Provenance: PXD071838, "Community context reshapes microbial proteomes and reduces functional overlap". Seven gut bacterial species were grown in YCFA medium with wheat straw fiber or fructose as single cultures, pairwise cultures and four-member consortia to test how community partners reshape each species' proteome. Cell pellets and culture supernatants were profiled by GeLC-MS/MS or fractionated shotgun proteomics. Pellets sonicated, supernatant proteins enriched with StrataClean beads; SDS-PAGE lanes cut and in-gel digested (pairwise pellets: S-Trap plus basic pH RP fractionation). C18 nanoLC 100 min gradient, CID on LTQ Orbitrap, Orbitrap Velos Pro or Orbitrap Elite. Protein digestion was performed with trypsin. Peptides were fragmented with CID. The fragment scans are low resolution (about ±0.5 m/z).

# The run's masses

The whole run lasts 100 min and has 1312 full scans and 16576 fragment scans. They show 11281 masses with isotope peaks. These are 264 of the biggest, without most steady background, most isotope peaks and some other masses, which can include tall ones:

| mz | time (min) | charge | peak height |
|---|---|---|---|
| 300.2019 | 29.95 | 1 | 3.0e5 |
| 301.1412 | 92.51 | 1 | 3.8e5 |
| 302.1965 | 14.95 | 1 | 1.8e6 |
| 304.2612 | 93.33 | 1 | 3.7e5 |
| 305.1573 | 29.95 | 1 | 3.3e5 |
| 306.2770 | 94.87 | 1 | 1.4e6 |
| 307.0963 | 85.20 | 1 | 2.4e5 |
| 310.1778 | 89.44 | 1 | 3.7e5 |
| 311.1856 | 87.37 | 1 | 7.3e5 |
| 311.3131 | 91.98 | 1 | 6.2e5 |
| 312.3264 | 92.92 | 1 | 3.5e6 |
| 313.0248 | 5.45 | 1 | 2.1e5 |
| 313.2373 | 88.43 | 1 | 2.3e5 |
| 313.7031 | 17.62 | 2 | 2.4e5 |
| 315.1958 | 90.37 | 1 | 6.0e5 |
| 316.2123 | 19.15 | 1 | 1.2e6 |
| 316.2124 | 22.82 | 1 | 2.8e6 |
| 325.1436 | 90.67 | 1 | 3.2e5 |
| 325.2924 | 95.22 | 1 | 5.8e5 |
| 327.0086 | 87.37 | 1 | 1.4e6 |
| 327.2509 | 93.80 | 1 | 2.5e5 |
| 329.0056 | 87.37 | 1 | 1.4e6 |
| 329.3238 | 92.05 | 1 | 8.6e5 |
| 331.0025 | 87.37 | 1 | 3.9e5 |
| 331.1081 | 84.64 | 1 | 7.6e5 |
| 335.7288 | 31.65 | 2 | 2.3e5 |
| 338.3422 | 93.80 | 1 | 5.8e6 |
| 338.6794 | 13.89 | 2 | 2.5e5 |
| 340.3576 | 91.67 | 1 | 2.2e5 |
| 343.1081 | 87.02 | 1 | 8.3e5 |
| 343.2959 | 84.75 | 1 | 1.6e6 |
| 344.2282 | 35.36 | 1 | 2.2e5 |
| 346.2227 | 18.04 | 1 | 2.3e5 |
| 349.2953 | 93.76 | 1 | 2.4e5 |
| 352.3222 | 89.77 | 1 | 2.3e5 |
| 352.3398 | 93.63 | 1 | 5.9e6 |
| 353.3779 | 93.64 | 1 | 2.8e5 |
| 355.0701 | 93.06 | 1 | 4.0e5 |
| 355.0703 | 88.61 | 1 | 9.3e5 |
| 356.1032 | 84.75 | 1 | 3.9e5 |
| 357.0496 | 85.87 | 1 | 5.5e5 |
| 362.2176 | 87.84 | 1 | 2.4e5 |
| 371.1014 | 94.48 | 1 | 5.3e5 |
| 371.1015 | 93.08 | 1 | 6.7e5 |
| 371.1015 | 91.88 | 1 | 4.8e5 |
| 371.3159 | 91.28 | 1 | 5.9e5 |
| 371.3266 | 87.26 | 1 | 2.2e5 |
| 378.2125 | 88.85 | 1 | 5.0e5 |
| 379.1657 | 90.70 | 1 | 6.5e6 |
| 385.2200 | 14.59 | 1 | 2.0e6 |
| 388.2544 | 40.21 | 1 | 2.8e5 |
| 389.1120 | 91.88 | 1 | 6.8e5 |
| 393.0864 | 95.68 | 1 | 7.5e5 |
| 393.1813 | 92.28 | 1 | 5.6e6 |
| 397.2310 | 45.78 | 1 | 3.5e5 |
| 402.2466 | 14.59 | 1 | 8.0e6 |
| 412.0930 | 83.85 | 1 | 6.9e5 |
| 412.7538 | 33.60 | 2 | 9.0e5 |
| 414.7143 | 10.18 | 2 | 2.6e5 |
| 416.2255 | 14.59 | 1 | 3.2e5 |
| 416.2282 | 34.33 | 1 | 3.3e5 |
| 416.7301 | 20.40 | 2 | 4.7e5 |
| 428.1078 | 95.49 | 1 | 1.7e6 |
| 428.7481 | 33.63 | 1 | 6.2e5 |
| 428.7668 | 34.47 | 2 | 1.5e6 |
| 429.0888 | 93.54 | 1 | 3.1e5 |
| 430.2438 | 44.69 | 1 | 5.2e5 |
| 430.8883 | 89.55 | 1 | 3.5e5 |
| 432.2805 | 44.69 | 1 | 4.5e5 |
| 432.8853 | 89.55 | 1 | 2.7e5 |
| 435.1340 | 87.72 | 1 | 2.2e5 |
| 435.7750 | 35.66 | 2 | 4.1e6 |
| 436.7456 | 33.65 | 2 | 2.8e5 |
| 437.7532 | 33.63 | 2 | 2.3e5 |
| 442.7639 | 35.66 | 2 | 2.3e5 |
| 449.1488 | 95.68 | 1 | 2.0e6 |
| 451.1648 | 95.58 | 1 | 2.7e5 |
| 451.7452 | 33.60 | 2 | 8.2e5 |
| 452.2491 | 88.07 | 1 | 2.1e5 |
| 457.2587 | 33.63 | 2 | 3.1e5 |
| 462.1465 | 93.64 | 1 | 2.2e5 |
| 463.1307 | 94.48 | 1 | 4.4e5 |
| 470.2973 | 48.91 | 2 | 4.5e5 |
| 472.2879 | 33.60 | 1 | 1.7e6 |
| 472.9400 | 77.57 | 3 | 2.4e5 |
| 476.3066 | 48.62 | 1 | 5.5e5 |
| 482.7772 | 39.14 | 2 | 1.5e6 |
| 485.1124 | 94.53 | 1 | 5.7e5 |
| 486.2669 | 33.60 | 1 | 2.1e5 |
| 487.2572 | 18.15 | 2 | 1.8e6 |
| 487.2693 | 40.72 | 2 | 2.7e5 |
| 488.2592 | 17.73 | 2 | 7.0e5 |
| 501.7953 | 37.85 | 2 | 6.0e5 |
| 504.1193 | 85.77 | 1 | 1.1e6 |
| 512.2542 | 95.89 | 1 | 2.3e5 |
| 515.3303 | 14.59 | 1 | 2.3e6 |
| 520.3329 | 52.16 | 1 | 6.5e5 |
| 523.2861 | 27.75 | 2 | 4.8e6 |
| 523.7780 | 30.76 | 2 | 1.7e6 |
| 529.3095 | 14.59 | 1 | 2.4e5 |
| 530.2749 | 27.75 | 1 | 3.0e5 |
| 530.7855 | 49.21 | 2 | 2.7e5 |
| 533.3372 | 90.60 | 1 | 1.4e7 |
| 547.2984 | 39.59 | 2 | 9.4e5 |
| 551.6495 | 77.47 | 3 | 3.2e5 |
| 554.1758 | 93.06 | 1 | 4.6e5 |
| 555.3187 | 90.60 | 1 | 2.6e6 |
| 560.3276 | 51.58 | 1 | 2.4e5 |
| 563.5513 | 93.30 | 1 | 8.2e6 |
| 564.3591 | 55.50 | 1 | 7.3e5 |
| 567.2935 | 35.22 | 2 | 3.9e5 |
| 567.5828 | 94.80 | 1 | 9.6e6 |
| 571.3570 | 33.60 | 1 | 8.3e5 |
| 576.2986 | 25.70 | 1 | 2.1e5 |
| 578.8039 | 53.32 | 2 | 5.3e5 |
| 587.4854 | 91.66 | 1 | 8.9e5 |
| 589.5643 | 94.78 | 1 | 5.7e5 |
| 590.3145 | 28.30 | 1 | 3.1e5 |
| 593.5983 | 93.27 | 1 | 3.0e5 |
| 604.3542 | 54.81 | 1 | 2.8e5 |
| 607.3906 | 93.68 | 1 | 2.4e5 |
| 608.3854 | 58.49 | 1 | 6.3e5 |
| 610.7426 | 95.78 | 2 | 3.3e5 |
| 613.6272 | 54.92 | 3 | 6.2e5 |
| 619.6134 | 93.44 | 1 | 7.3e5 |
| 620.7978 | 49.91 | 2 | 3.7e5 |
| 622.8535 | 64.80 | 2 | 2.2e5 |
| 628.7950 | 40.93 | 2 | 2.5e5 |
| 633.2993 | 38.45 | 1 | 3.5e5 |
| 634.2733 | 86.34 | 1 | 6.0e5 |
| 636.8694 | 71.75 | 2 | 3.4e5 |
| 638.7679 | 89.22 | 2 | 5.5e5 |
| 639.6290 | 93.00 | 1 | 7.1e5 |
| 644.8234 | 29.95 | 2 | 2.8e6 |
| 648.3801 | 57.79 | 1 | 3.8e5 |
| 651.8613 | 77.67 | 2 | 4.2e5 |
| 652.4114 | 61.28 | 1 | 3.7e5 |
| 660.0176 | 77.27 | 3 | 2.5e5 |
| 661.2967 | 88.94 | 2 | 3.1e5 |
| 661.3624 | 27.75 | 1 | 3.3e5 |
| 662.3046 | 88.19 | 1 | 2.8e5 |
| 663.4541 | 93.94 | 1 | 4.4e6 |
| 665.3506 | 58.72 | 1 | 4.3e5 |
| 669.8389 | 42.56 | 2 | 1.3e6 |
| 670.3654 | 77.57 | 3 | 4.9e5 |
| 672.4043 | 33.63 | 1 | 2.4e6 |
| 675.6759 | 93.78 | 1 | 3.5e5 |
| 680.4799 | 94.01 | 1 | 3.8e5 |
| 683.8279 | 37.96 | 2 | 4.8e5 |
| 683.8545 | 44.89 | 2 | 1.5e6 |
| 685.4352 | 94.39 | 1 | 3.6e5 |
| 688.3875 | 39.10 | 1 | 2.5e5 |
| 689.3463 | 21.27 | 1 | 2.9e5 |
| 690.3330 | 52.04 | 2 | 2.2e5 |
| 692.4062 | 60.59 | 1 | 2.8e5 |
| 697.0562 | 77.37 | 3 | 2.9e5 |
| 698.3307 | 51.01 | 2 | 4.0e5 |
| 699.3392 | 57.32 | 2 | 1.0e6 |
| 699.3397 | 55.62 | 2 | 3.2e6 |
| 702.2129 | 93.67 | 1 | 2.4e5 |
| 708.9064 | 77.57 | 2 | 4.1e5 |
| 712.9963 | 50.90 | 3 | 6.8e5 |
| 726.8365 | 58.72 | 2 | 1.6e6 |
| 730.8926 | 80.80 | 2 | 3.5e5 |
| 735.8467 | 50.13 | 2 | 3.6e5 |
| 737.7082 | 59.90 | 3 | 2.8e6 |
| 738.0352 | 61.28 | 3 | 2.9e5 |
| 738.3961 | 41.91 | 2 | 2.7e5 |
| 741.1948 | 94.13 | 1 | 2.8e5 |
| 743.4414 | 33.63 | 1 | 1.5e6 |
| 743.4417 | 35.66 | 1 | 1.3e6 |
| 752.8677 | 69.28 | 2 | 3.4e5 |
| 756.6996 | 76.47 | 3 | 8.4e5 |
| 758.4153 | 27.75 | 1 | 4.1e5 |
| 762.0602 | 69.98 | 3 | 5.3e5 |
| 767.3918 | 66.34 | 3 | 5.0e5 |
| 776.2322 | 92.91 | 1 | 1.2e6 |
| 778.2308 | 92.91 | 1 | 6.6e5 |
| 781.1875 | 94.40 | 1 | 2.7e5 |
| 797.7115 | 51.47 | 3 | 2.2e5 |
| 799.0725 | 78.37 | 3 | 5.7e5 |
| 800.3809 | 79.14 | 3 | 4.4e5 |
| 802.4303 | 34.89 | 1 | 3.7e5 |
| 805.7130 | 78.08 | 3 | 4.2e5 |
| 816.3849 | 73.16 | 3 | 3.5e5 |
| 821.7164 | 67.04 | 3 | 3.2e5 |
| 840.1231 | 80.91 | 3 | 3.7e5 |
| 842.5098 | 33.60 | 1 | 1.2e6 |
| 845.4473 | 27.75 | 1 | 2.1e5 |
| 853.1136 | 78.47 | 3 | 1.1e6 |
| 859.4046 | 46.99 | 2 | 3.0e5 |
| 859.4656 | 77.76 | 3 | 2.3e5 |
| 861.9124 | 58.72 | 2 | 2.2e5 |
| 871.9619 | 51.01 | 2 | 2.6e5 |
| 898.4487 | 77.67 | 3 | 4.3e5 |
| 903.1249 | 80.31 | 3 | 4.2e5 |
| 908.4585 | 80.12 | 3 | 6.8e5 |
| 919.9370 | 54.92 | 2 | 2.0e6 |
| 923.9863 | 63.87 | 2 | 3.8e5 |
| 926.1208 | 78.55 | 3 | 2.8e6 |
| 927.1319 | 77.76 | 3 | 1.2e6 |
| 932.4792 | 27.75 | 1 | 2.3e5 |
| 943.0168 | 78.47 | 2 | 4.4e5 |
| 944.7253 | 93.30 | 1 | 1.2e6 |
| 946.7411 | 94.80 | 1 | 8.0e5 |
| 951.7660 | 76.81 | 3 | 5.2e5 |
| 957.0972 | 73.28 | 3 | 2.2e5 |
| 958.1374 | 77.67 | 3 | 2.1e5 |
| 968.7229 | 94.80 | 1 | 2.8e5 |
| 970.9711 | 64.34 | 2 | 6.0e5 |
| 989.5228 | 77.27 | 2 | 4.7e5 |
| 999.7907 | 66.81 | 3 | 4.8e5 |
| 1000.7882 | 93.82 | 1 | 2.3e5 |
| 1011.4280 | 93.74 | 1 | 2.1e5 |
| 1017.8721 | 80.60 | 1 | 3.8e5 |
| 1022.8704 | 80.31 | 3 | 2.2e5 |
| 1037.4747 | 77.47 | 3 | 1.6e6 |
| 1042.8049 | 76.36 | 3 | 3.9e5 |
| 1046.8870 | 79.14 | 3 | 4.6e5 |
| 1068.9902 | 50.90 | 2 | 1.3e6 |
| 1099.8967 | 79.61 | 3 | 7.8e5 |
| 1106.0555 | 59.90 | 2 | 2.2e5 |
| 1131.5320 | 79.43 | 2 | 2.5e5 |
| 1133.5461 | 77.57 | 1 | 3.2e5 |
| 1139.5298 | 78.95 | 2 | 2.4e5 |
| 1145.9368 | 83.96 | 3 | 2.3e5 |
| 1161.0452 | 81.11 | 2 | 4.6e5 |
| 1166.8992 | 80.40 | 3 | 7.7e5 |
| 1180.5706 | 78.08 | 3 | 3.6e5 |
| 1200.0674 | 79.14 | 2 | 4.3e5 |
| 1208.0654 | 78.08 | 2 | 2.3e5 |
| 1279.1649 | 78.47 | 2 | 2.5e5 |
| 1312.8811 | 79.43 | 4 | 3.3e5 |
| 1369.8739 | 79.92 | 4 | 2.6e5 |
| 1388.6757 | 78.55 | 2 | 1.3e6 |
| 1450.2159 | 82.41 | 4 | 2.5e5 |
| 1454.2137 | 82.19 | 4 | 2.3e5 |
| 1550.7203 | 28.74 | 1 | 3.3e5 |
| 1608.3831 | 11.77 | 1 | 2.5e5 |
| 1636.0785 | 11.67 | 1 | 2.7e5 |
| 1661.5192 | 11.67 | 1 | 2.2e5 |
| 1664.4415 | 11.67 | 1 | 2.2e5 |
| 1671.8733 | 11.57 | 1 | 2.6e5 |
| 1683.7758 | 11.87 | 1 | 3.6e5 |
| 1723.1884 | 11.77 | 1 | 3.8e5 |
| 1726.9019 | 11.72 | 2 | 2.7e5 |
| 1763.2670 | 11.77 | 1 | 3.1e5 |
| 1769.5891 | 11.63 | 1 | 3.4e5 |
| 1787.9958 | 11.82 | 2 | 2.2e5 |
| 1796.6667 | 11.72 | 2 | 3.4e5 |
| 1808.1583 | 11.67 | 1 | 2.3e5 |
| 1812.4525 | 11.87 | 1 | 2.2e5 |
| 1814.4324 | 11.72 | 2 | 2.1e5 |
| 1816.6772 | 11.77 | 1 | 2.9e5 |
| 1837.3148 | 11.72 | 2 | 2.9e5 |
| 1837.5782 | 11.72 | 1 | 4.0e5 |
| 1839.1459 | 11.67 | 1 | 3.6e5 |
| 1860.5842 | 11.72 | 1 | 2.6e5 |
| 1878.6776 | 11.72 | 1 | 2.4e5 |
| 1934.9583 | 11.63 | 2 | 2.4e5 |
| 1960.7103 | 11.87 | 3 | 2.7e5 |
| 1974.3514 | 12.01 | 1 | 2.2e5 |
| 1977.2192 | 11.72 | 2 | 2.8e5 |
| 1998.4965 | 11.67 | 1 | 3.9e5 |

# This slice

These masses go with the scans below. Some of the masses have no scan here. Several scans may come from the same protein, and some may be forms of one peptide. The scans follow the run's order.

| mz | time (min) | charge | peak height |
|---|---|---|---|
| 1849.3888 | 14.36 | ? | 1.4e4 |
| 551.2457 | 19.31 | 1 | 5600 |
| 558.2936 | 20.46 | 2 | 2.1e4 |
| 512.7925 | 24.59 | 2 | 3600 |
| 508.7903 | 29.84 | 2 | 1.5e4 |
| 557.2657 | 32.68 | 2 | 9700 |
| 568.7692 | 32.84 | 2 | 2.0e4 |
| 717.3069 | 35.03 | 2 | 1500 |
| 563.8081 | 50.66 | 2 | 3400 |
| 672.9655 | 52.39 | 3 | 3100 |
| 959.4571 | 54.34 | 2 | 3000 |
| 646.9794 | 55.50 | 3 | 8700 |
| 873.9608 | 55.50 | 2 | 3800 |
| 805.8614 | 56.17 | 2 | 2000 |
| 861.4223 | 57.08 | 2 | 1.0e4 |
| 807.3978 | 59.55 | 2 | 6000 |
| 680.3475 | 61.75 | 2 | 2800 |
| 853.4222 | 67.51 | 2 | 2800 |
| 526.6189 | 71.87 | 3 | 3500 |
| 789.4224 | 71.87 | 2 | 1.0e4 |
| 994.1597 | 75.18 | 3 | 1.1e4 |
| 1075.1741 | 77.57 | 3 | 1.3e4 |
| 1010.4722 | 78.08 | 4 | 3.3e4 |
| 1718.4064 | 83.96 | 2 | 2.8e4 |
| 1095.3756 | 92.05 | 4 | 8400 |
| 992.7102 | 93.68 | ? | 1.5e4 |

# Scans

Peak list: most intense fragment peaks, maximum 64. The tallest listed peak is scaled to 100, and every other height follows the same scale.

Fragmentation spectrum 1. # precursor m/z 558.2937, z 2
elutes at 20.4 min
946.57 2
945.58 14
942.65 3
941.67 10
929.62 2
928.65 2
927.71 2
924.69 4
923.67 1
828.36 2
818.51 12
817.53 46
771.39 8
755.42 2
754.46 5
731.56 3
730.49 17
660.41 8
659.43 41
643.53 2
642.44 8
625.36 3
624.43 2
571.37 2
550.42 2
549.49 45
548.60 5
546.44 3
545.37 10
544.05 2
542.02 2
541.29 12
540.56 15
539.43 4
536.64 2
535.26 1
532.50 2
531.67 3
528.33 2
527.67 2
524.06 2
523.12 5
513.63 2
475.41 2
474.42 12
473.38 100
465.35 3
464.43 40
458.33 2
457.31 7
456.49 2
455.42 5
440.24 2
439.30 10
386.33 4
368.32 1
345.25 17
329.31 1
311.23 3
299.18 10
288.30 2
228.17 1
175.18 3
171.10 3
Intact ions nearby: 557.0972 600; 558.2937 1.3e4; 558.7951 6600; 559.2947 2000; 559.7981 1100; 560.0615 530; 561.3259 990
Proposed peptide: AVQSANAEGIR
Confidence: secure, 99%
Source protein: Regulator of protease activity HflC, stomatin/prohibitin superfamily (SAMN02745229_02980, A0A1M6AJH2, Butyrivibrio fibrisolvens)
Assignments:
- 171.10: b2
- 175.18: y1
- 288.30: y2
- 299.18: b3
- 345.25: y3
- 386.33: b4
- 439.30: b5-H2O
- 464.43: y9-H2O++
- 473.38: y9++
- 545.37: y5
- 546.44: y5 iso1
- 549.49: precursor-H2O++
- 571.37: b6
- 624.43: b7-H2O
- 625.36: b7-NH3
- 642.44: b7
- 643.53: b7 iso1
- 659.43: y6
- 660.41: y6 iso1
- 730.49: y7
- 731.56: y7 iso1
- 754.46: b8-NH3
- 755.42: b8-NH3 iso1
- 771.39: b8
- 817.53: y8
- 818.51: y8 iso1
- 924.69: b10-NH3
- 941.67: b10
- 942.65: b10 iso1
- 945.58: y9
- 946.57: y9 iso1

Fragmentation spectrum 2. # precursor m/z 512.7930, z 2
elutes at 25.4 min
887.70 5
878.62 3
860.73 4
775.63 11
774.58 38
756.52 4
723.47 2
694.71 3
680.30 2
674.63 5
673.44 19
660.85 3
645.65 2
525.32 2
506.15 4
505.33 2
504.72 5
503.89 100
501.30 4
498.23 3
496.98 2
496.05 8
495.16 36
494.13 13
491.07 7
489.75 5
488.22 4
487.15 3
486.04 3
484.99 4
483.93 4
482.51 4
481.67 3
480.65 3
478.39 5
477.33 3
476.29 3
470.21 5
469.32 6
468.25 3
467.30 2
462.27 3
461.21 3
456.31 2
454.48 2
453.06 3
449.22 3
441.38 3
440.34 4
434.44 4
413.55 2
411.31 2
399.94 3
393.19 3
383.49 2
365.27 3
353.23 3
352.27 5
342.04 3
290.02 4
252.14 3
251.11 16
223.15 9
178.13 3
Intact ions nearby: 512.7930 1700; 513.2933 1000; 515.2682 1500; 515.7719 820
Proposed peptide: HLTPSASIAK
Confidence: secure, 98%
Source protein: Oligopeptide transport system permease protein (SAMN02745229_00301, A0A1M5QFG9, Butyrivibrio fibrisolvens)
Assignments:
- 223.15: a2
- 251.11: b2
- 352.27: b3
- 449.22: b4
- 503.89: precursor-H2O++
- 673.44: y7
- 674.63: y7 iso1
- 756.52: y8-H2O
- 774.58: y8
- 775.63: y8 iso1
- 878.62: b9
- 887.70: y9

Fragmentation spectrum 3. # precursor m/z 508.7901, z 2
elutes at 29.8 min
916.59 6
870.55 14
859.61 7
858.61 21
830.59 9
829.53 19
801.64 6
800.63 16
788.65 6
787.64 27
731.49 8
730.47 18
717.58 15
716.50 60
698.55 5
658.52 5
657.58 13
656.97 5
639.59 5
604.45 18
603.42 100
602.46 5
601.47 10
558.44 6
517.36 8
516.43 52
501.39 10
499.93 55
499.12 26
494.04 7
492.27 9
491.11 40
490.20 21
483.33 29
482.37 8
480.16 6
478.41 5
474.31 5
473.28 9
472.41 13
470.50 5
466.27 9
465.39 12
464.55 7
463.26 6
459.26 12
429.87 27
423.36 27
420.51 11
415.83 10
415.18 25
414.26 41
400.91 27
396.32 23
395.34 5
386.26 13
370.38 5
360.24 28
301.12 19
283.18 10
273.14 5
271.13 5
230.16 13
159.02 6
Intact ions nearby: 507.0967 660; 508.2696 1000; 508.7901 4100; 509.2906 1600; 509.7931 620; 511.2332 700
Proposed peptide: SAAALSGVNVK
Confidence: secure, 99%
Source protein: Xylose transport system permease protein XylH (SAMN02745229_01100, A0A1M5WP62, Butyrivibrio fibrisolvens)
Assignments:
- 159.02: b2
- 230.16: b3
- 273.14: a4
- 283.18: b4-H2O
- 301.12: b4
- 360.24: y3
- 396.32: b5-H2O
- 414.26: b5
- 429.87: y9++
- 459.26: y4
- 465.39: y10++
- 483.33: b6-H2O
- 499.93: precursor-H2O++
- 501.39: b6
- 516.43: y5
- 517.36: y5 iso1
- 558.44: b7
- 603.42: y6
- 604.45: y6 iso1
- 698.55: y7-H2O
- 716.50: y7
- 717.58: y7 iso1
- 787.64: y8
- 788.65: y8 iso1
- 858.61: y9
- 859.61: y9 iso1
- 870.55: b10

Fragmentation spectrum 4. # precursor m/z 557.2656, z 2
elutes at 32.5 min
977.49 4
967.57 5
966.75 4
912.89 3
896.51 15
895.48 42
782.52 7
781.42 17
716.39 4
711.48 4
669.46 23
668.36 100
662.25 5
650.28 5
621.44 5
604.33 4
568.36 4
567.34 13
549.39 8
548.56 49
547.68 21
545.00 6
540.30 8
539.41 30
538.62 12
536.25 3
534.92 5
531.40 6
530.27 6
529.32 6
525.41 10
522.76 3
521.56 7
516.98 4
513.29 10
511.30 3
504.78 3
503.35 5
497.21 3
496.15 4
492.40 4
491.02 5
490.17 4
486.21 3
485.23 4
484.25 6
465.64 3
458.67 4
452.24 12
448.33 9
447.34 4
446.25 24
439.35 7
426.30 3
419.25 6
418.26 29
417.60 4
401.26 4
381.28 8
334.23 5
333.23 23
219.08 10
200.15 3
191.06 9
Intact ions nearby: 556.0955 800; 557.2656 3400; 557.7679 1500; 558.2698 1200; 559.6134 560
Proposed peptide: FANITDASM(ox)K
Confidence: secure, 99%
Source protein: Oligopeptide transport system permease protein (SAMN02745229_00301, A0A1M5QFG9, Butyrivibrio fibrisolvens)
Assignments:
- 191.06: a2
- 219.08: b2
- 333.23: b3
- 381.28: y3
- 418.26: a4
- 446.25: b4
- 447.34: b4 iso1
- 448.33: y8++
- 452.24: y4
- 529.32: b5-H2O
- 548.56: precursor-H2O++
- 567.34: y5
- 568.36: y5 iso1
- 650.28: y6-H2O
- 668.36: y6
- 669.46: y6 iso1
- 716.39: b7-NH3
- 781.42: y7
- 782.52: y7 iso1
- 895.48: y8
- 896.51: y8 iso1
- 967.57: b9

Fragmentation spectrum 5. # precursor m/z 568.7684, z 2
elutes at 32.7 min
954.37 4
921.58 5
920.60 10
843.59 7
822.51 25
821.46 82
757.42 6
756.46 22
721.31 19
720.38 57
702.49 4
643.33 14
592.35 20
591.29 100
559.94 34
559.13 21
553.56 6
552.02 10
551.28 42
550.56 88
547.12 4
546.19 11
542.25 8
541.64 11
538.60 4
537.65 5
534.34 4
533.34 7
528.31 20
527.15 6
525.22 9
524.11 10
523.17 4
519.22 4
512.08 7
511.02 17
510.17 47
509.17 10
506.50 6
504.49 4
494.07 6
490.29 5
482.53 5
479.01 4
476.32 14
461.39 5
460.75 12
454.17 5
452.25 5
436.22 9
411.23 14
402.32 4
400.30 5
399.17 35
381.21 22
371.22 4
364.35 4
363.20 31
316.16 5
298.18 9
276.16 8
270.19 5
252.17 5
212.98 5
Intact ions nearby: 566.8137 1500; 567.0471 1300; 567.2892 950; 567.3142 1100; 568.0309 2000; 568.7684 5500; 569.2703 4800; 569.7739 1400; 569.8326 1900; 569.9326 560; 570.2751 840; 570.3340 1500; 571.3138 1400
Proposed peptide: ESVTEDLSEK
Confidence: secure, 99%
Source protein: Zinc-ribbon domain-containing protein (SAMN02745229_02999, A0A1M6AQR2, Butyrivibrio fibrisolvens)
Assignments:
- 276.16: y2
- 298.18: b3-H2O
- 316.16: b3
- 363.20: y3
- 364.35: y3 iso1
- 399.17: b4-H2O
- 400.30: b4-H2O iso1
- 411.23: y7++
- 460.75: y8++
- 476.32: y4
- 528.31: b5-H2O
- 546.19: b5
- 547.12: b5 iso1
- 559.94: precursor-H2O++
- 591.29: y5
- 592.35: y5 iso1
- 643.33: b6-H2O
- 720.38: y6
- 721.31: y6 iso1
- 756.46: b7-H2O
- 757.42: b7-H2O iso1
- 821.46: y7
- 822.51: y7 iso1
- 920.60: y8
- 921.58: y8 iso1

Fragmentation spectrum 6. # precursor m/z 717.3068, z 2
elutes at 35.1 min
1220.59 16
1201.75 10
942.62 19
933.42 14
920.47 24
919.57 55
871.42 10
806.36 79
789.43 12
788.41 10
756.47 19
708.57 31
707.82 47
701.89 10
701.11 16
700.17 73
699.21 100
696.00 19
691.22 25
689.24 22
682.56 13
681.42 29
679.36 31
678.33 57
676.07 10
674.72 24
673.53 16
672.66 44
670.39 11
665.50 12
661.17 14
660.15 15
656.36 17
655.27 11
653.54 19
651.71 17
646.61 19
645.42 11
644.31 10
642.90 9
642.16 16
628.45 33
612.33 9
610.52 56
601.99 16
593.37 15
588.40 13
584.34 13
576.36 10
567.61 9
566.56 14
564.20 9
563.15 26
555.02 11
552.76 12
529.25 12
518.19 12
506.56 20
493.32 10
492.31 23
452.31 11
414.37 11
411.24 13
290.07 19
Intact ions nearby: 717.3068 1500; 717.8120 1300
Proposed peptide: DVDGQLQDASDDR
Confidence: secure, 99%
Source protein: ATP synthase subunit b (atpF, A0A1M6DXI9, Butyrivibrio fibrisolvens)
Assignments:
- 290.07: y2
- 492.31: y4
- 493.32: y4 iso1
- 563.15: y5
- 564.20: y5 iso1
- 610.52: y11++
- 628.45: b6
- 678.33: y6
- 679.36: y6 iso1
- 707.82: precursor-H2O++
- 756.47: b7
- 788.41: y7-H2O
- 789.43: y7-NH3
- 806.36: y7
- 871.42: b8
- 919.57: y8
- 920.47: y8 iso1
- 942.62: b9

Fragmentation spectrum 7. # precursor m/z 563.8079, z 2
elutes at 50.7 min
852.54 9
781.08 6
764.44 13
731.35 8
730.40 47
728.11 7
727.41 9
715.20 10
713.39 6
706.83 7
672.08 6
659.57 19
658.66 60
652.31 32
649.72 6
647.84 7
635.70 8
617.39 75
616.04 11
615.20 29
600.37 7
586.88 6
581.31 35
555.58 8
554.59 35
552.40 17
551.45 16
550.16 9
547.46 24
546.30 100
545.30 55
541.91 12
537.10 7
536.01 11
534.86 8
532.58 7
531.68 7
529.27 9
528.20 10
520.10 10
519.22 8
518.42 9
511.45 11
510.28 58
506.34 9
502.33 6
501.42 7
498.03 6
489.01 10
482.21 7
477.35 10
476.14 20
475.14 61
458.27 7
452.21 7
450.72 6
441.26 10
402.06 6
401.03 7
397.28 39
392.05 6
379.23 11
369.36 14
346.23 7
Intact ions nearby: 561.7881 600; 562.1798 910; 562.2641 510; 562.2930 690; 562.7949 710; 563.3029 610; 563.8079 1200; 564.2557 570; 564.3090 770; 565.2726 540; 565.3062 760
Proposed peptide: (pyro)-QATILAAEAQK
Confidence: secure, 99%
Source protein: Regulator of protease activity HflC, stomatin/prohibitin superfamily (SAMN02745229_02980, A0A1M6AJH2, Butyrivibrio fibrisolvens)
Assignments:
- 346.23: y3
- 379.23: b4-H2O
- 397.28: b4
- 458.27: y4-NH3
- 475.14: y4
- 476.14: y4 iso1
- 510.28: b5
- 511.45: b5 iso1
- 546.30: y5
- 547.46: y5 iso1
- 554.59: precursor-H2O++
- 581.31: b6
- 600.37: y6-NH3
- 617.39: y6
- 652.31: b7
- 713.39: y7-NH3
- 730.40: y7
- 731.35: y7 iso1
- 764.44: b8-NH3
- 852.54: b9

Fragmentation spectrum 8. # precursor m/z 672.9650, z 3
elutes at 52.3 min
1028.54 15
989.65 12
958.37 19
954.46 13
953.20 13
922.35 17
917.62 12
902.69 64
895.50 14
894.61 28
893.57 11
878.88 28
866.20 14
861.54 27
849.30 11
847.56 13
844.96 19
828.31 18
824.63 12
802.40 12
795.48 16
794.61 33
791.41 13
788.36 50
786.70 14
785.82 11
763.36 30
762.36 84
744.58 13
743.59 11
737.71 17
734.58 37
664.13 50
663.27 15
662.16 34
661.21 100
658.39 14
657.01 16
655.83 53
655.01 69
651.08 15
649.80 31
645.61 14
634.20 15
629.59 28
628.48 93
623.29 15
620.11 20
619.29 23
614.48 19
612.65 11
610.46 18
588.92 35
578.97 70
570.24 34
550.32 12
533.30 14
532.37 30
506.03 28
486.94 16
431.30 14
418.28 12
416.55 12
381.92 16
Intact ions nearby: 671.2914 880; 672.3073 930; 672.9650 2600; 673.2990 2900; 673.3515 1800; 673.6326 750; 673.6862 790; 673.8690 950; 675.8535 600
Proposed peptide: DGNQEEHFAQVTENWGR
Confidence: secure, 99%
Source protein: Putative aldouronate transport system substrate-binding protein (SAMN02745229_03502, A0A1M6DBY3, Butyrivibrio fibrisolvens)
Assignments:
- 381.92: y6++
- 418.28: y3
- 532.37: y4
- 533.30: y4 iso1
- 578.97: b10++
- 628.48: b11++
- 661.21: y5
- 662.16: y5 iso1
- 737.71: y12++
- 743.59: b13++
- 762.36: y6
- 763.36: y6 iso1
- 861.54: y7
- 866.20: y14++
- 893.57: b15++
- 989.65: y8
- 1028.54: b9

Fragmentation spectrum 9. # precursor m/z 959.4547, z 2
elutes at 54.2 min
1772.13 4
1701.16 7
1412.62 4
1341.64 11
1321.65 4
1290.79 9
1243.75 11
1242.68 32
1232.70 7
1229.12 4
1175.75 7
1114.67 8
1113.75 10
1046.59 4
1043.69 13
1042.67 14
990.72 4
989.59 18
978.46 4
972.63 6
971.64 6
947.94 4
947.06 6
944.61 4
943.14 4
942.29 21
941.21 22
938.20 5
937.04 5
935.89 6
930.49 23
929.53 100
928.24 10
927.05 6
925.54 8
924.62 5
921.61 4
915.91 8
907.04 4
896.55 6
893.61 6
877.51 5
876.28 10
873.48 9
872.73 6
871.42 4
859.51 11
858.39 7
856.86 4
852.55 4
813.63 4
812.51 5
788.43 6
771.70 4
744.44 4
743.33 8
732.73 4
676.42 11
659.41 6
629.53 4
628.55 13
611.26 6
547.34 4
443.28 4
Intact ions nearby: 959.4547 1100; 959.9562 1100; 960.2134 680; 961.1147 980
Proposed peptide: M(ox)LDSNVEAIGEDPEAIAK
Confidence: secure, 99%
Source protein: Putative aldouronate transport system substrate-binding protein (SAMN02745229_03502, A0A1M6DBY3, Butyrivibrio fibrisolvens)
Assignments:
- 628.55: y6
- 629.53: y6 iso1
- 659.41: b6-NH3
- 676.42: b6
- 743.33: y7
- 744.44: y7 iso1
- 788.43: b7-NH3
- 858.39: b8-H2O
- 859.51: b8-NH3
- 872.73: y8
- 876.28: b8
- 929.53: y9
- 930.49: y9 iso1
- 971.64: b9-H2O
- 972.63: b9-NH3
- 989.59: b9
- 990.72: b9 iso1
- 1042.67: y10
- 1046.59: b10
- 1113.75: y11
- 1114.67: y11 iso1
- 1175.75: b11
- 1242.68: y12
- 1243.75: y12 iso1
- 1290.79: b12
- 1341.64: y13

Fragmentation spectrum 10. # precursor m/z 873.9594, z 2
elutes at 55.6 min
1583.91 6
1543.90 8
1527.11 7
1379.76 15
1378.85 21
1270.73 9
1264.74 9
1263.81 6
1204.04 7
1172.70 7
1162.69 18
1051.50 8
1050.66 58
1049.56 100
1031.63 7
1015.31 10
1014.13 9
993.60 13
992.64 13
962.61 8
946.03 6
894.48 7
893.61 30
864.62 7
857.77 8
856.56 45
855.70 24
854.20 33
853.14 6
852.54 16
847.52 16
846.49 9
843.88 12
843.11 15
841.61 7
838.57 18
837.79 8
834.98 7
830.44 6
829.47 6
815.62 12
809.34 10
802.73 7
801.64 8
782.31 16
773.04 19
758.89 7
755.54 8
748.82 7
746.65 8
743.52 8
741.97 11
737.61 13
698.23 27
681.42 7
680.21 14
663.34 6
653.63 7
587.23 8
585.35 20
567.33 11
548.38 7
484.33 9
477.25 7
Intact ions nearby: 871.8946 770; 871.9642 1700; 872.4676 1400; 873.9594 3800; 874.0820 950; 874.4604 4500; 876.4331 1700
Proposed peptide: not identified

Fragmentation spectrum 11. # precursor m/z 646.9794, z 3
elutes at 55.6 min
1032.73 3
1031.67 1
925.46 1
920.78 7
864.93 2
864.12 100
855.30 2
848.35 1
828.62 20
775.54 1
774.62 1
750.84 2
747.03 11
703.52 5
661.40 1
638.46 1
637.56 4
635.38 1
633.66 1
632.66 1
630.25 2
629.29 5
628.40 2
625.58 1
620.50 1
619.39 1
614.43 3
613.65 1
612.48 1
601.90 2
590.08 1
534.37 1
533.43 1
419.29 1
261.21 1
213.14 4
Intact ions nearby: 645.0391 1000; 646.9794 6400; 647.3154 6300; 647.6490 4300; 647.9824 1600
Proposed peptide: VLAYSGDVMTVENHFEK
Confidence: probable, 90%
Source protein: Cupin domain-containing protein (SAMN02745229_00679, A0A1M5U0D6, Butyrivibrio fibrisolvens)
Assignments:
- 213.14: b2
- 703.52: y12++
- 747.03: y13++
- 828.62: y14++
- 864.12: y15++
- 920.78: y16++

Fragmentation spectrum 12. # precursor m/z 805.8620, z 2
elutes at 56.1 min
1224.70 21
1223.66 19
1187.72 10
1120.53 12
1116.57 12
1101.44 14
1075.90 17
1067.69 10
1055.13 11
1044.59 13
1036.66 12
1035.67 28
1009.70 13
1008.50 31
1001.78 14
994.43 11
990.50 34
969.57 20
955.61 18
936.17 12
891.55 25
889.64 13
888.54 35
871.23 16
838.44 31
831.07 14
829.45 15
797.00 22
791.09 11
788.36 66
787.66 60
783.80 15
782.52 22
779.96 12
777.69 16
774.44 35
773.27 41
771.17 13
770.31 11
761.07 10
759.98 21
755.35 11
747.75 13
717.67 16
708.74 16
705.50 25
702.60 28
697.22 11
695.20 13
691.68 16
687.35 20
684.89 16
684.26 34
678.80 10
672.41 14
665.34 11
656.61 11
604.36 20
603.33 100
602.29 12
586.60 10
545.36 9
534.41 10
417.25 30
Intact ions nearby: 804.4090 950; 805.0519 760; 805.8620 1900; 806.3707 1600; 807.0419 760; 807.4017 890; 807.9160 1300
Proposed peptide: GGSGESTFDAVWNGAR
Confidence: secure, 99%
Source protein: Oligopeptide transport system permease protein (SAMN02745229_00301, A0A1M5QFG9, Butyrivibrio fibrisolvens)
Assignments:
- 417.25: y4
- 603.33: y5
- 604.36: y5 iso1
- 705.50: y13++ or b8-H2O
- 797.00: precursor-H2O++
- 838.44: b9
- 888.54: y8
- 889.64: y8 iso1
- 990.50: b11-H2O
- 1008.50: b11
- 1035.67: y9
- 1036.66: y9 iso1
- 1223.66: y11

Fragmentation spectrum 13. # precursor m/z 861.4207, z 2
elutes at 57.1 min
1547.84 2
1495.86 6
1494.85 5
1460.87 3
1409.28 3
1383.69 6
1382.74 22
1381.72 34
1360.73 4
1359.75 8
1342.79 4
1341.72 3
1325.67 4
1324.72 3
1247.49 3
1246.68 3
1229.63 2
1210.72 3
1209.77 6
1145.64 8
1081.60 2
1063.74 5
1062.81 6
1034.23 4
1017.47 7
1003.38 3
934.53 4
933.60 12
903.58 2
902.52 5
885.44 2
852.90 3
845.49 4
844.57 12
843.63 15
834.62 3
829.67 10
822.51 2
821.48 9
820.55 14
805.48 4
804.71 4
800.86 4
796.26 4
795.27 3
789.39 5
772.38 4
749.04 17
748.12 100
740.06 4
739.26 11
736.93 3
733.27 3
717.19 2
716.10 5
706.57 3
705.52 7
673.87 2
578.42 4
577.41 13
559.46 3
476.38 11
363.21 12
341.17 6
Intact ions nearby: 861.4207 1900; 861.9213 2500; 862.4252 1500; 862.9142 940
Proposed peptide: NIIGDM(ox)ELDQTLTSR
Confidence: secure, 99%
Source protein: Regulator of protease activity HflC, stomatin/prohibitin superfamily (SAMN02745229_02980, A0A1M6AJH2, Butyrivibrio fibrisolvens)
Assignments:
- 341.17: b3
- 363.21: y3
- 476.38: y4
- 559.46: y5-H2O
- 577.41: y5
- 578.42: y5 iso1
- 705.52: y6
- 706.57: y6 iso1
- 748.12: y13++
- 772.38: b7-NH3
- 789.39: b7
- 820.55: y7
- 821.48: y7 iso1
- 885.44: b8-NH3
- 902.52: b8
- 903.58: b8 iso1
- 933.60: y8
- 934.53: y8 iso1
- 1017.47: b9
- 1145.64: b10
- 1209.77: y10
- 1210.72: y10 iso1
- 1229.63: b11-NH3
- 1246.68: b11
- 1247.49: b11 iso1
- 1324.72: y11
- 1341.72: b12-H2O
- 1342.79: b12-NH3
- 1359.75: b12
- 1360.73: b12 iso1
- 1381.72: y12
- 1382.74: y12 iso1
- 1460.87: b13
- 1494.85: y13
- 1547.84: b14

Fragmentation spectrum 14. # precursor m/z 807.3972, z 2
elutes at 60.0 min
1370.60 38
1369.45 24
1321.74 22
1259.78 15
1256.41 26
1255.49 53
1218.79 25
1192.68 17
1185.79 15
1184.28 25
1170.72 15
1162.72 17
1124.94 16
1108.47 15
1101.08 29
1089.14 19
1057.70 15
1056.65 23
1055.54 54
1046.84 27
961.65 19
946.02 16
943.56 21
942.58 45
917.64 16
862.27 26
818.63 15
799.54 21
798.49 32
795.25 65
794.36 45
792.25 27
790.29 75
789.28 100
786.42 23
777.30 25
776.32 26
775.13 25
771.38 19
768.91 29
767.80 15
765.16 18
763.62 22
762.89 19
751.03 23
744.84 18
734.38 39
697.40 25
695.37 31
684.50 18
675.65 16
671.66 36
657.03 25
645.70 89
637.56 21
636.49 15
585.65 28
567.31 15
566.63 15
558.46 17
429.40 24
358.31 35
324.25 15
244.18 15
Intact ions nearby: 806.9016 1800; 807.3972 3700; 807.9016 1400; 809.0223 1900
Proposed peptide: none found

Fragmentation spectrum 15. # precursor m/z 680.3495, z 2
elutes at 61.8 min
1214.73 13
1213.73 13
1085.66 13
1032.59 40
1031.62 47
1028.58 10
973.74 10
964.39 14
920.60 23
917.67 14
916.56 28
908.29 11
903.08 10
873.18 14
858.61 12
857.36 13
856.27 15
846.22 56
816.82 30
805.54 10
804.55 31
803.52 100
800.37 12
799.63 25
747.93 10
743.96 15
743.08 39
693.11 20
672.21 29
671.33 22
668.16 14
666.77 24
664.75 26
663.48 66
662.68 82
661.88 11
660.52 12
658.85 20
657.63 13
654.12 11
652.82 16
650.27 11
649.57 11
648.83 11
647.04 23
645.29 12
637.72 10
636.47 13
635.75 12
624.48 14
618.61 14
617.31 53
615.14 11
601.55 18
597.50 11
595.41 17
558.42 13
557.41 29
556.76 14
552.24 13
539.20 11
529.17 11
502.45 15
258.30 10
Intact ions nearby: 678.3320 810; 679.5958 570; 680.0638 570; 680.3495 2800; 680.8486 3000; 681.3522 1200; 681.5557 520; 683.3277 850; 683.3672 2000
Proposed peptide: GTAVDIWDNIQK
Confidence: secure, 99%
Source protein: Coenzyme PQQ synthesis protein D (PqqD) (SAMN02745229_01606, A0A1M5YN27, Butyrivibrio fibrisolvens)
Assignments:
- 502.45: y4
- 557.41: b6
- 558.42: b6 iso1
- 601.55: y10++
- 617.31: y5
- 671.33: precursor-H2O++
- 803.52: y6
- 804.55: y6 iso1
- 858.61: b8
- 916.56: y7
- 917.67: y7 iso1
- 1031.62: y8
- 1085.66: b10
- 1213.73: b11

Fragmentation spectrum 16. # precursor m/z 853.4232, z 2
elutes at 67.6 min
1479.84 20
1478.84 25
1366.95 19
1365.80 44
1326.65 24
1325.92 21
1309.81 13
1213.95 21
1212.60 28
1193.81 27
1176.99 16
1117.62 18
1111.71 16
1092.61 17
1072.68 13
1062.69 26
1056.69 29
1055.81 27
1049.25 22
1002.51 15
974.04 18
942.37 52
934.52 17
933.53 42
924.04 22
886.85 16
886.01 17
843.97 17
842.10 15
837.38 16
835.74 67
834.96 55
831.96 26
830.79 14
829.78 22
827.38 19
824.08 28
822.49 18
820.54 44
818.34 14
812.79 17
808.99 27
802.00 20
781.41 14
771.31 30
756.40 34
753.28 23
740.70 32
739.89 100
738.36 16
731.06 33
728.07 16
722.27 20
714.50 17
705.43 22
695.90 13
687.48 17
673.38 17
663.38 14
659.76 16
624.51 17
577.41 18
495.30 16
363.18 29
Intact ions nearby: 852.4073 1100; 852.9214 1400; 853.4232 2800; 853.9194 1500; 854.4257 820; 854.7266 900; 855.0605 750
Relative to scan 13, the neutral mass is about 16.00 Da lighter. Shared peaks include that scan's y3, y5, y6, y7 and y8. Moved by the same mass, divided by the ion's charge: scan 13's y10 to 1193.81, y12 to 1365.80, y13 to 1478.84, y13++ to 739.89.
Proposed peptide: NIIGDMELDQTLTSR
Confidence: secure, 99%
Source protein: Regulator of protease activity HflC, stomatin/prohibitin superfamily (SAMN02745229_02980, A0A1M6AJH2, Butyrivibrio fibrisolvens)
Assignments:
- 363.18: y3
- 495.30: b5-H2O
- 577.41: y5
- 687.48: y6-H2O
- 705.43: y6
- 739.89: y13++
- 756.40: b7-NH3
- 820.54: y7
- 933.53: y8
- 934.52: y8 iso1
- 1062.69: y9
- 1111.71: b10-H2O
- 1193.81: y10
- 1212.60: b11-H2O
- 1326.65: b12-NH3
- 1365.80: y12
- 1366.95: y12 iso1
- 1478.84: y13
- 1479.84: y13 iso1

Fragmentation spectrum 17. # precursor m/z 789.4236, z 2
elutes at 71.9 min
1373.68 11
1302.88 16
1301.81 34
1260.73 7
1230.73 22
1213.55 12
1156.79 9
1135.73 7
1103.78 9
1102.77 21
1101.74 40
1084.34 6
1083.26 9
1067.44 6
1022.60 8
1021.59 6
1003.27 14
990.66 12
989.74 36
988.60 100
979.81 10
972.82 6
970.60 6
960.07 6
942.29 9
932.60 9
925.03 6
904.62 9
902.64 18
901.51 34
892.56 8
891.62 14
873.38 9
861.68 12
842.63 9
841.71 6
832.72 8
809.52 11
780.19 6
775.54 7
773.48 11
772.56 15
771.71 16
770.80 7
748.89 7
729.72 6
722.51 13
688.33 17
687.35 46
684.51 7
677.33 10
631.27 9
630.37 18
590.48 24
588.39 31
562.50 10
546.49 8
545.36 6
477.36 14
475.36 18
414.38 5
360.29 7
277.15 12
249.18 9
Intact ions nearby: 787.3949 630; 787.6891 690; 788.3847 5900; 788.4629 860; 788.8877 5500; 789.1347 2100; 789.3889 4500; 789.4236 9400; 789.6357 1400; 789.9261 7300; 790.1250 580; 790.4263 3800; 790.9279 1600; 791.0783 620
Proposed peptide: YLAELSDVVIDAAAK
Confidence: secure, 99%
Source protein: ATP synthase subunit b (atpF, A0A1M6DXI9, Butyrivibrio fibrisolvens)
Assignments:
- 249.18: a2
- 277.15: b2
- 360.29: y4
- 475.36: y5
- 477.36: b4
- 562.50: a5
- 588.39: y6
- 590.48: b5
- 677.33: b6
- 687.35: y7
- 688.33: y7 iso1
- 775.54: b7-NH3
- 891.62: b8
- 892.56: b8 iso1
- 901.51: y9
- 902.64: y9 iso1
- 970.60: y10-H2O
- 988.60: y10
- 989.74: y10 iso1
- 990.66: b9
- 1101.74: y11
- 1102.77: y11 iso1
- 1230.73: y12
- 1301.81: y13
- 1302.88: y13 iso1

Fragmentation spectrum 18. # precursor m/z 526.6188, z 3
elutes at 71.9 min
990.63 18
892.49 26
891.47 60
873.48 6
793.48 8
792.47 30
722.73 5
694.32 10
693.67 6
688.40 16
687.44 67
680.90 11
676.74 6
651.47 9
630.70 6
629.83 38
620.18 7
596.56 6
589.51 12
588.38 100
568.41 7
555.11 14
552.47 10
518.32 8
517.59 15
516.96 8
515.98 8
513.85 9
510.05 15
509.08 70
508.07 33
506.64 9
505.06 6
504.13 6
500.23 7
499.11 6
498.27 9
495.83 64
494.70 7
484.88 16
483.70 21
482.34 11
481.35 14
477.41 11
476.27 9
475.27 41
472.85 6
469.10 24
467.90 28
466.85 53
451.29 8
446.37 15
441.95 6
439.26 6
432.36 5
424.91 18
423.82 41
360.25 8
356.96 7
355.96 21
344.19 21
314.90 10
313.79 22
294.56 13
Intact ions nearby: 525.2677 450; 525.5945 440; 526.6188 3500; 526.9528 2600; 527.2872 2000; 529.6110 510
Same neutral mass as scan 17, in a different charge state and at about the same time. Shared peaks include scan 17's b4, b8, b9, y4, y5, y6 and y7.
Proposed peptide: YLAELSDVVIDAAAK
Confidence: secure, 99%
Source protein: ATP synthase subunit b (atpF, A0A1M6DXI9, Butyrivibrio fibrisolvens)
Assignments:
- 344.19: y7++
- 360.25: y4
- 446.37: b8++
- 451.29: y9++
- 475.27: y5
- 476.27: y5 iso1
- 477.41: b4
- 495.83: b9++
- 552.47: b10++
- 588.38: y6
- 589.51: y6 iso1
- 651.47: y13++
- 680.90: b13++
- 687.44: y7
- 688.40: y7 iso1
- 792.47: b7
- 793.48: b7 iso1
- 873.48: b8-H2O
- 891.47: b8
- 892.49: b8 iso1
- 990.63: b9

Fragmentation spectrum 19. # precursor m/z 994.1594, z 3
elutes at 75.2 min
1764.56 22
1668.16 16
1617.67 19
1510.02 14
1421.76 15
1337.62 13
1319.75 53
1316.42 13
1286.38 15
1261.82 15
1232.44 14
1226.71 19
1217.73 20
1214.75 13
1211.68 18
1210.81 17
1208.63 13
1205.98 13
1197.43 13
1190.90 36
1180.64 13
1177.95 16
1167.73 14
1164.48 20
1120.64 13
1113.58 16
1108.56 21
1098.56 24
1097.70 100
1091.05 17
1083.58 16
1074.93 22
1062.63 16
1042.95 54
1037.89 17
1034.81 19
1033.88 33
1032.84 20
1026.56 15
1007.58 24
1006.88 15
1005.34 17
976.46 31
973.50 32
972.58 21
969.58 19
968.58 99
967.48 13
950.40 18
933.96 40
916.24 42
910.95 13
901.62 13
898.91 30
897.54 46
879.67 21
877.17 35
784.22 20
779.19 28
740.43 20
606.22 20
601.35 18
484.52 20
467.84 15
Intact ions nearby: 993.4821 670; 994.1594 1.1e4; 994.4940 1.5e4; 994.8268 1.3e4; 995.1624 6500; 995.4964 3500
Proposed peptide: APEVAETVDNTVGTIDASIEAPQAEEPVK
Confidence: probable, 90%
Source protein: Zinc-ribbon domain-containing protein (SAMN02745229_02999, A0A1M6AQR2, Butyrivibrio fibrisolvens)
Assignments:
- 601.35: y5
- 740.43: b15-H2O++
- 877.17: b18-H2O++
- 897.54: y8
- 968.58: y9
- 969.58: y9 iso1
- 1026.56: b10
- 1033.88: b21-H2O++
- 1042.95: b21++
- 1091.05: b22++
- 1097.70: y10
- 1098.56: y10 iso1
- 1190.90: b24++
- 1208.63: b12-H2O
- 1210.81: y11
- 1226.71: b12
- 1319.75: b26++

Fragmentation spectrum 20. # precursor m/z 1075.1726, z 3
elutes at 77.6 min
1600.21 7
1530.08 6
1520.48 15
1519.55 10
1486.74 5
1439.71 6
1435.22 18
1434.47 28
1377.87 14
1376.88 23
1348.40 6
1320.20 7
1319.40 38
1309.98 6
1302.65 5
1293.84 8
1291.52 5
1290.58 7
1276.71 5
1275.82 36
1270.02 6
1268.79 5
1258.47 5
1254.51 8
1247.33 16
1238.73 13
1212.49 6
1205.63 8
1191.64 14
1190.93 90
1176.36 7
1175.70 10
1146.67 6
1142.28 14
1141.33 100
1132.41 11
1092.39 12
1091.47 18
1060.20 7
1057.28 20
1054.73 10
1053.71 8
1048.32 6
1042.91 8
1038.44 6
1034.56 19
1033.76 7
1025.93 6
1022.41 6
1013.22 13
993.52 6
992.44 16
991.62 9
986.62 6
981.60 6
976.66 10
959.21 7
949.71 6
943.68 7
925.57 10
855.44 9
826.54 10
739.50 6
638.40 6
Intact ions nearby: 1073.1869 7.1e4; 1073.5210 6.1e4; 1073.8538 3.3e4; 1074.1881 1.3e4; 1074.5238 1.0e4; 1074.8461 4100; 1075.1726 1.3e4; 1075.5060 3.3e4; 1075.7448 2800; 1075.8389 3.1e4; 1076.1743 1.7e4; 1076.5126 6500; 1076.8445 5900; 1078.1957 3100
Proposed peptide: SVGIDDSGLVVDDNVNTTLAFVHTYEDGDR
Confidence: secure, 99%
Source protein: Fructokinase (SAMN02745229_01003, A0A1M5WCI5, Butyrivibrio fibrisolvens)
Assignments:
- 855.44: y7
- 925.57: b10-H2O
- 943.68: b10
- 976.66: y17++
- 992.44: y8
- 1013.22: y28+++
- 1091.47: y9
- 1092.39: y9 iso1
- 1141.33: y20++
- 1190.93: y21++
- 1238.73: y10 or y22-NH3++
- 1247.33: y22++
- 1275.82: y23++
- 1319.40: y24++
- 1376.88: y25++
- 1434.47: y26++
- 1519.55: y28++

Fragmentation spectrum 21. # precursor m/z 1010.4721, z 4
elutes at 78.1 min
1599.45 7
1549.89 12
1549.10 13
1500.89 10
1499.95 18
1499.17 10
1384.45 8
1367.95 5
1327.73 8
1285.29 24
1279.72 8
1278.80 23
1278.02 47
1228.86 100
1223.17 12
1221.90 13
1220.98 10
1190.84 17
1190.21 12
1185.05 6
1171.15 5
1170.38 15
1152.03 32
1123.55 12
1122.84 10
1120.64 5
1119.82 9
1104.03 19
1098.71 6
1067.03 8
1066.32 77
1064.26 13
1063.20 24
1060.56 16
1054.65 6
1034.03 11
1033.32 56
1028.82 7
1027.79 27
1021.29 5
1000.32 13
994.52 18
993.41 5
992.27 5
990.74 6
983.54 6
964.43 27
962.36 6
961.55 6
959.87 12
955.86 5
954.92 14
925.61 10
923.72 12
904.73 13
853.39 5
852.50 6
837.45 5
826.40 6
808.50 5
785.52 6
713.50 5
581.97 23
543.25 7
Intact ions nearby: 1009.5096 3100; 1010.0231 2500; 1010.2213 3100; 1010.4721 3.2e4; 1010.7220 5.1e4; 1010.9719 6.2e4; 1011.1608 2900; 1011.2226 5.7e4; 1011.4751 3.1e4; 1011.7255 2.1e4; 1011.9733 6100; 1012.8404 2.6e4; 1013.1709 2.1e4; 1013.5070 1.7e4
Against scan 20, this peptide measures about 815.36 Da heavier. Moved by the same mass, divided by the ion's charge: scan 20's y17++ to 1384.45 (y23++ here), y20++ to 1549.10 (y26++ here), y28+++ to 1285.29 (y34+++ here).
Proposed peptide: SVGIDDSGLVVDDNVNTTLAFVHTYEDGDRDFSFYR
Confidence: secure, 99%
Source protein: Fructokinase (SAMN02745229_01003, A0A1M5WCI5, Butyrivibrio fibrisolvens)
Assignments:
- 581.97: y9++
- 785.52: y12++
- 826.40: b9-H2O
- 904.73: y14++
- 925.61: b10-H2O
- 961.55: y24+++
- 993.41: b20++
- 1027.79: y16++
- 1067.03: b21++
- 1119.82: y18++
- 1122.84: y29+++
- 1152.03: y30+++
- 1170.38: y19++
- 1185.05: b23++
- 1190.21: y31+++
- 1220.98: y20++
- 1278.02: y21++
- 1285.29: y34+++
- 1384.45: y23++
- 1499.17: y25++
- 1549.10: y26++

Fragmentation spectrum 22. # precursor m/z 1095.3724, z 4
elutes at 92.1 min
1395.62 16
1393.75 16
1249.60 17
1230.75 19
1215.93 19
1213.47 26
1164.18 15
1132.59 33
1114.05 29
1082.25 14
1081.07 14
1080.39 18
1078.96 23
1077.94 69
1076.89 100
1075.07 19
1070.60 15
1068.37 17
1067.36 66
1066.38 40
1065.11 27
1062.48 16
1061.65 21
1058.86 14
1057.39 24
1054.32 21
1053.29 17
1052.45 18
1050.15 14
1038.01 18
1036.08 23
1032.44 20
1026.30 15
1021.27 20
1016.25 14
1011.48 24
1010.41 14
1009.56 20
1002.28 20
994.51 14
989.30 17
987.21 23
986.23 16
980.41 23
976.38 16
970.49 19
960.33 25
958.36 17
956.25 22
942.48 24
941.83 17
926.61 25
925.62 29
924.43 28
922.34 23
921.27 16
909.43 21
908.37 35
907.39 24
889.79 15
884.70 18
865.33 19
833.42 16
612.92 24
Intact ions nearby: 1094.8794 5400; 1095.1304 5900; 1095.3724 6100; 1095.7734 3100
Proposed peptide: no reliable match

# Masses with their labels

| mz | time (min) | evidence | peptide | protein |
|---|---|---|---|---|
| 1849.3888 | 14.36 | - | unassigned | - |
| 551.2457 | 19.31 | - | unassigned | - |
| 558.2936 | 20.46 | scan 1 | AVQSANAEGIR | Regulator of protease activity HflC, stomatin/prohibitin superfamily (A0A1M6AJH2) |
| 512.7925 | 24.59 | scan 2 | HLTPSASIAK | Oligopeptide transport system permease protein (A0A1M5QFG9) |
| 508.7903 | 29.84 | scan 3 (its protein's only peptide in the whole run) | SAAALSGVNVK | Xylose transport system permease protein XylH (A0A1M5WP62) (rests on one peptide) |
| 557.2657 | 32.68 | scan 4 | FANITDASM(ox)K | Oligopeptide transport system permease protein (A0A1M5QFG9) |
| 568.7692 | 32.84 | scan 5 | ESVTEDLSEK | Zinc-ribbon domain-containing protein (A0A1M6AQR2) |
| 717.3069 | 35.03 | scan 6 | DVDGQLQDASDDR | atpF |
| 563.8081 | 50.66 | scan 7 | (pyro)-QATILAAEAQK | Regulator of protease activity HflC, stomatin/prohibitin superfamily (A0A1M6AJH2) |
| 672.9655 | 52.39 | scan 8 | DGNQEEHFAQVTENWGR | Putative aldouronate transport system substrate-binding protein (A0A1M6DBY3) |
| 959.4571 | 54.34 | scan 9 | M(ox)LDSNVEAIGEDPEAIAK | Putative aldouronate transport system substrate-binding protein (A0A1M6DBY3) |
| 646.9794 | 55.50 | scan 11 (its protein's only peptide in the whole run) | VLAYSGDVMTVENHFEK | Cupin domain-containing protein (A0A1M5U0D6) (rests on one peptide) |
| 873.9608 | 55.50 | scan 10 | unassigned | - |
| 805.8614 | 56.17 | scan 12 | GGSGESTFDAVWNGAR | Oligopeptide transport system permease protein (A0A1M5QFG9) |
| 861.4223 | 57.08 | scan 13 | NIIGDM(ox)ELDQTLTSR | Regulator of protease activity HflC, stomatin/prohibitin superfamily (A0A1M6AJH2) |
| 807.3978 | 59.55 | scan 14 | unassigned | - |
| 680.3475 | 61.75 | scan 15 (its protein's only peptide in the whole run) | GTAVDIWDNIQK | Coenzyme PQQ synthesis protein D (PqqD) (A0A1M5YN27) (rests on one peptide) |
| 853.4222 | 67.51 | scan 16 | NIIGDMELDQTLTSR | Regulator of protease activity HflC, stomatin/prohibitin superfamily (A0A1M6AJH2) |
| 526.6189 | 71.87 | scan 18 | YLAELSDVVIDAAAK | atpF |
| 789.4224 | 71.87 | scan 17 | YLAELSDVVIDAAAK | atpF |
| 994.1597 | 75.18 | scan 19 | APEVAETVDNTVGTIDASIEAPQAEEPVK | Zinc-ribbon domain-containing protein (A0A1M6AQR2) |
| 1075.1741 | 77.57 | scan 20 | SVGIDDSGLVVDDNVNTTLAFVHTYEDGDR | Fructokinase (A0A1M5WCI5) |
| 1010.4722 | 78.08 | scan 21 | SVGIDDSGLVVDDNVNTTLAFVHTYEDGDRDFSFYR | Fructokinase (A0A1M5WCI5) |
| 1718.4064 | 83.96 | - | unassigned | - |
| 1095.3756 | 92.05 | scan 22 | unassigned | - |
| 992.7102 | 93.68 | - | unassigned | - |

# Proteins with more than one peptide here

- Scans 1, 7, 13 and 16: 3 peptides of Regulator of protease activity HflC, stomatin/prohibitin superfamily (SAMN02745229_02980, A0A1M6AJH2, Butyrivibrio fibrisolvens). These scans cover residues 120-134, 218-228 and 244-254 of its 311 residues.
- Scans 2, 4 and 12: 3 peptides of Oligopeptide transport system permease protein (SAMN02745229_00301, A0A1M5QFG9, Butyrivibrio fibrisolvens). These scans cover residues 80-99 and 111-126 of its 326 residues.
- Scans 5 and 19: 2 peptides of Zinc-ribbon domain-containing protein (SAMN02745229_02999, A0A1M6AQR2, Butyrivibrio fibrisolvens). These scans cover residues 346-384 of its 412 residues.
- Scans 6, 17 and 18: 2 peptides of ATP synthase subunit b (atpF, A0A1M6DXI9, Butyrivibrio fibrisolvens). These scans cover residues 42-54 and 123-137 of its 168 residues.
- Scans 8 and 9: 2 peptides of Putative aldouronate transport system substrate-binding protein (SAMN02745229_03502, A0A1M6DBY3, Butyrivibrio fibrisolvens). These scans cover residues 189-206 and 336-352 of its 528 residues.
- Scans 20 and 21: 2 peptides of Fructokinase (SAMN02745229_01003, A0A1M5WCI5, Butyrivibrio fibrisolvens). These scans cover residues 72-107 of its 319 residues.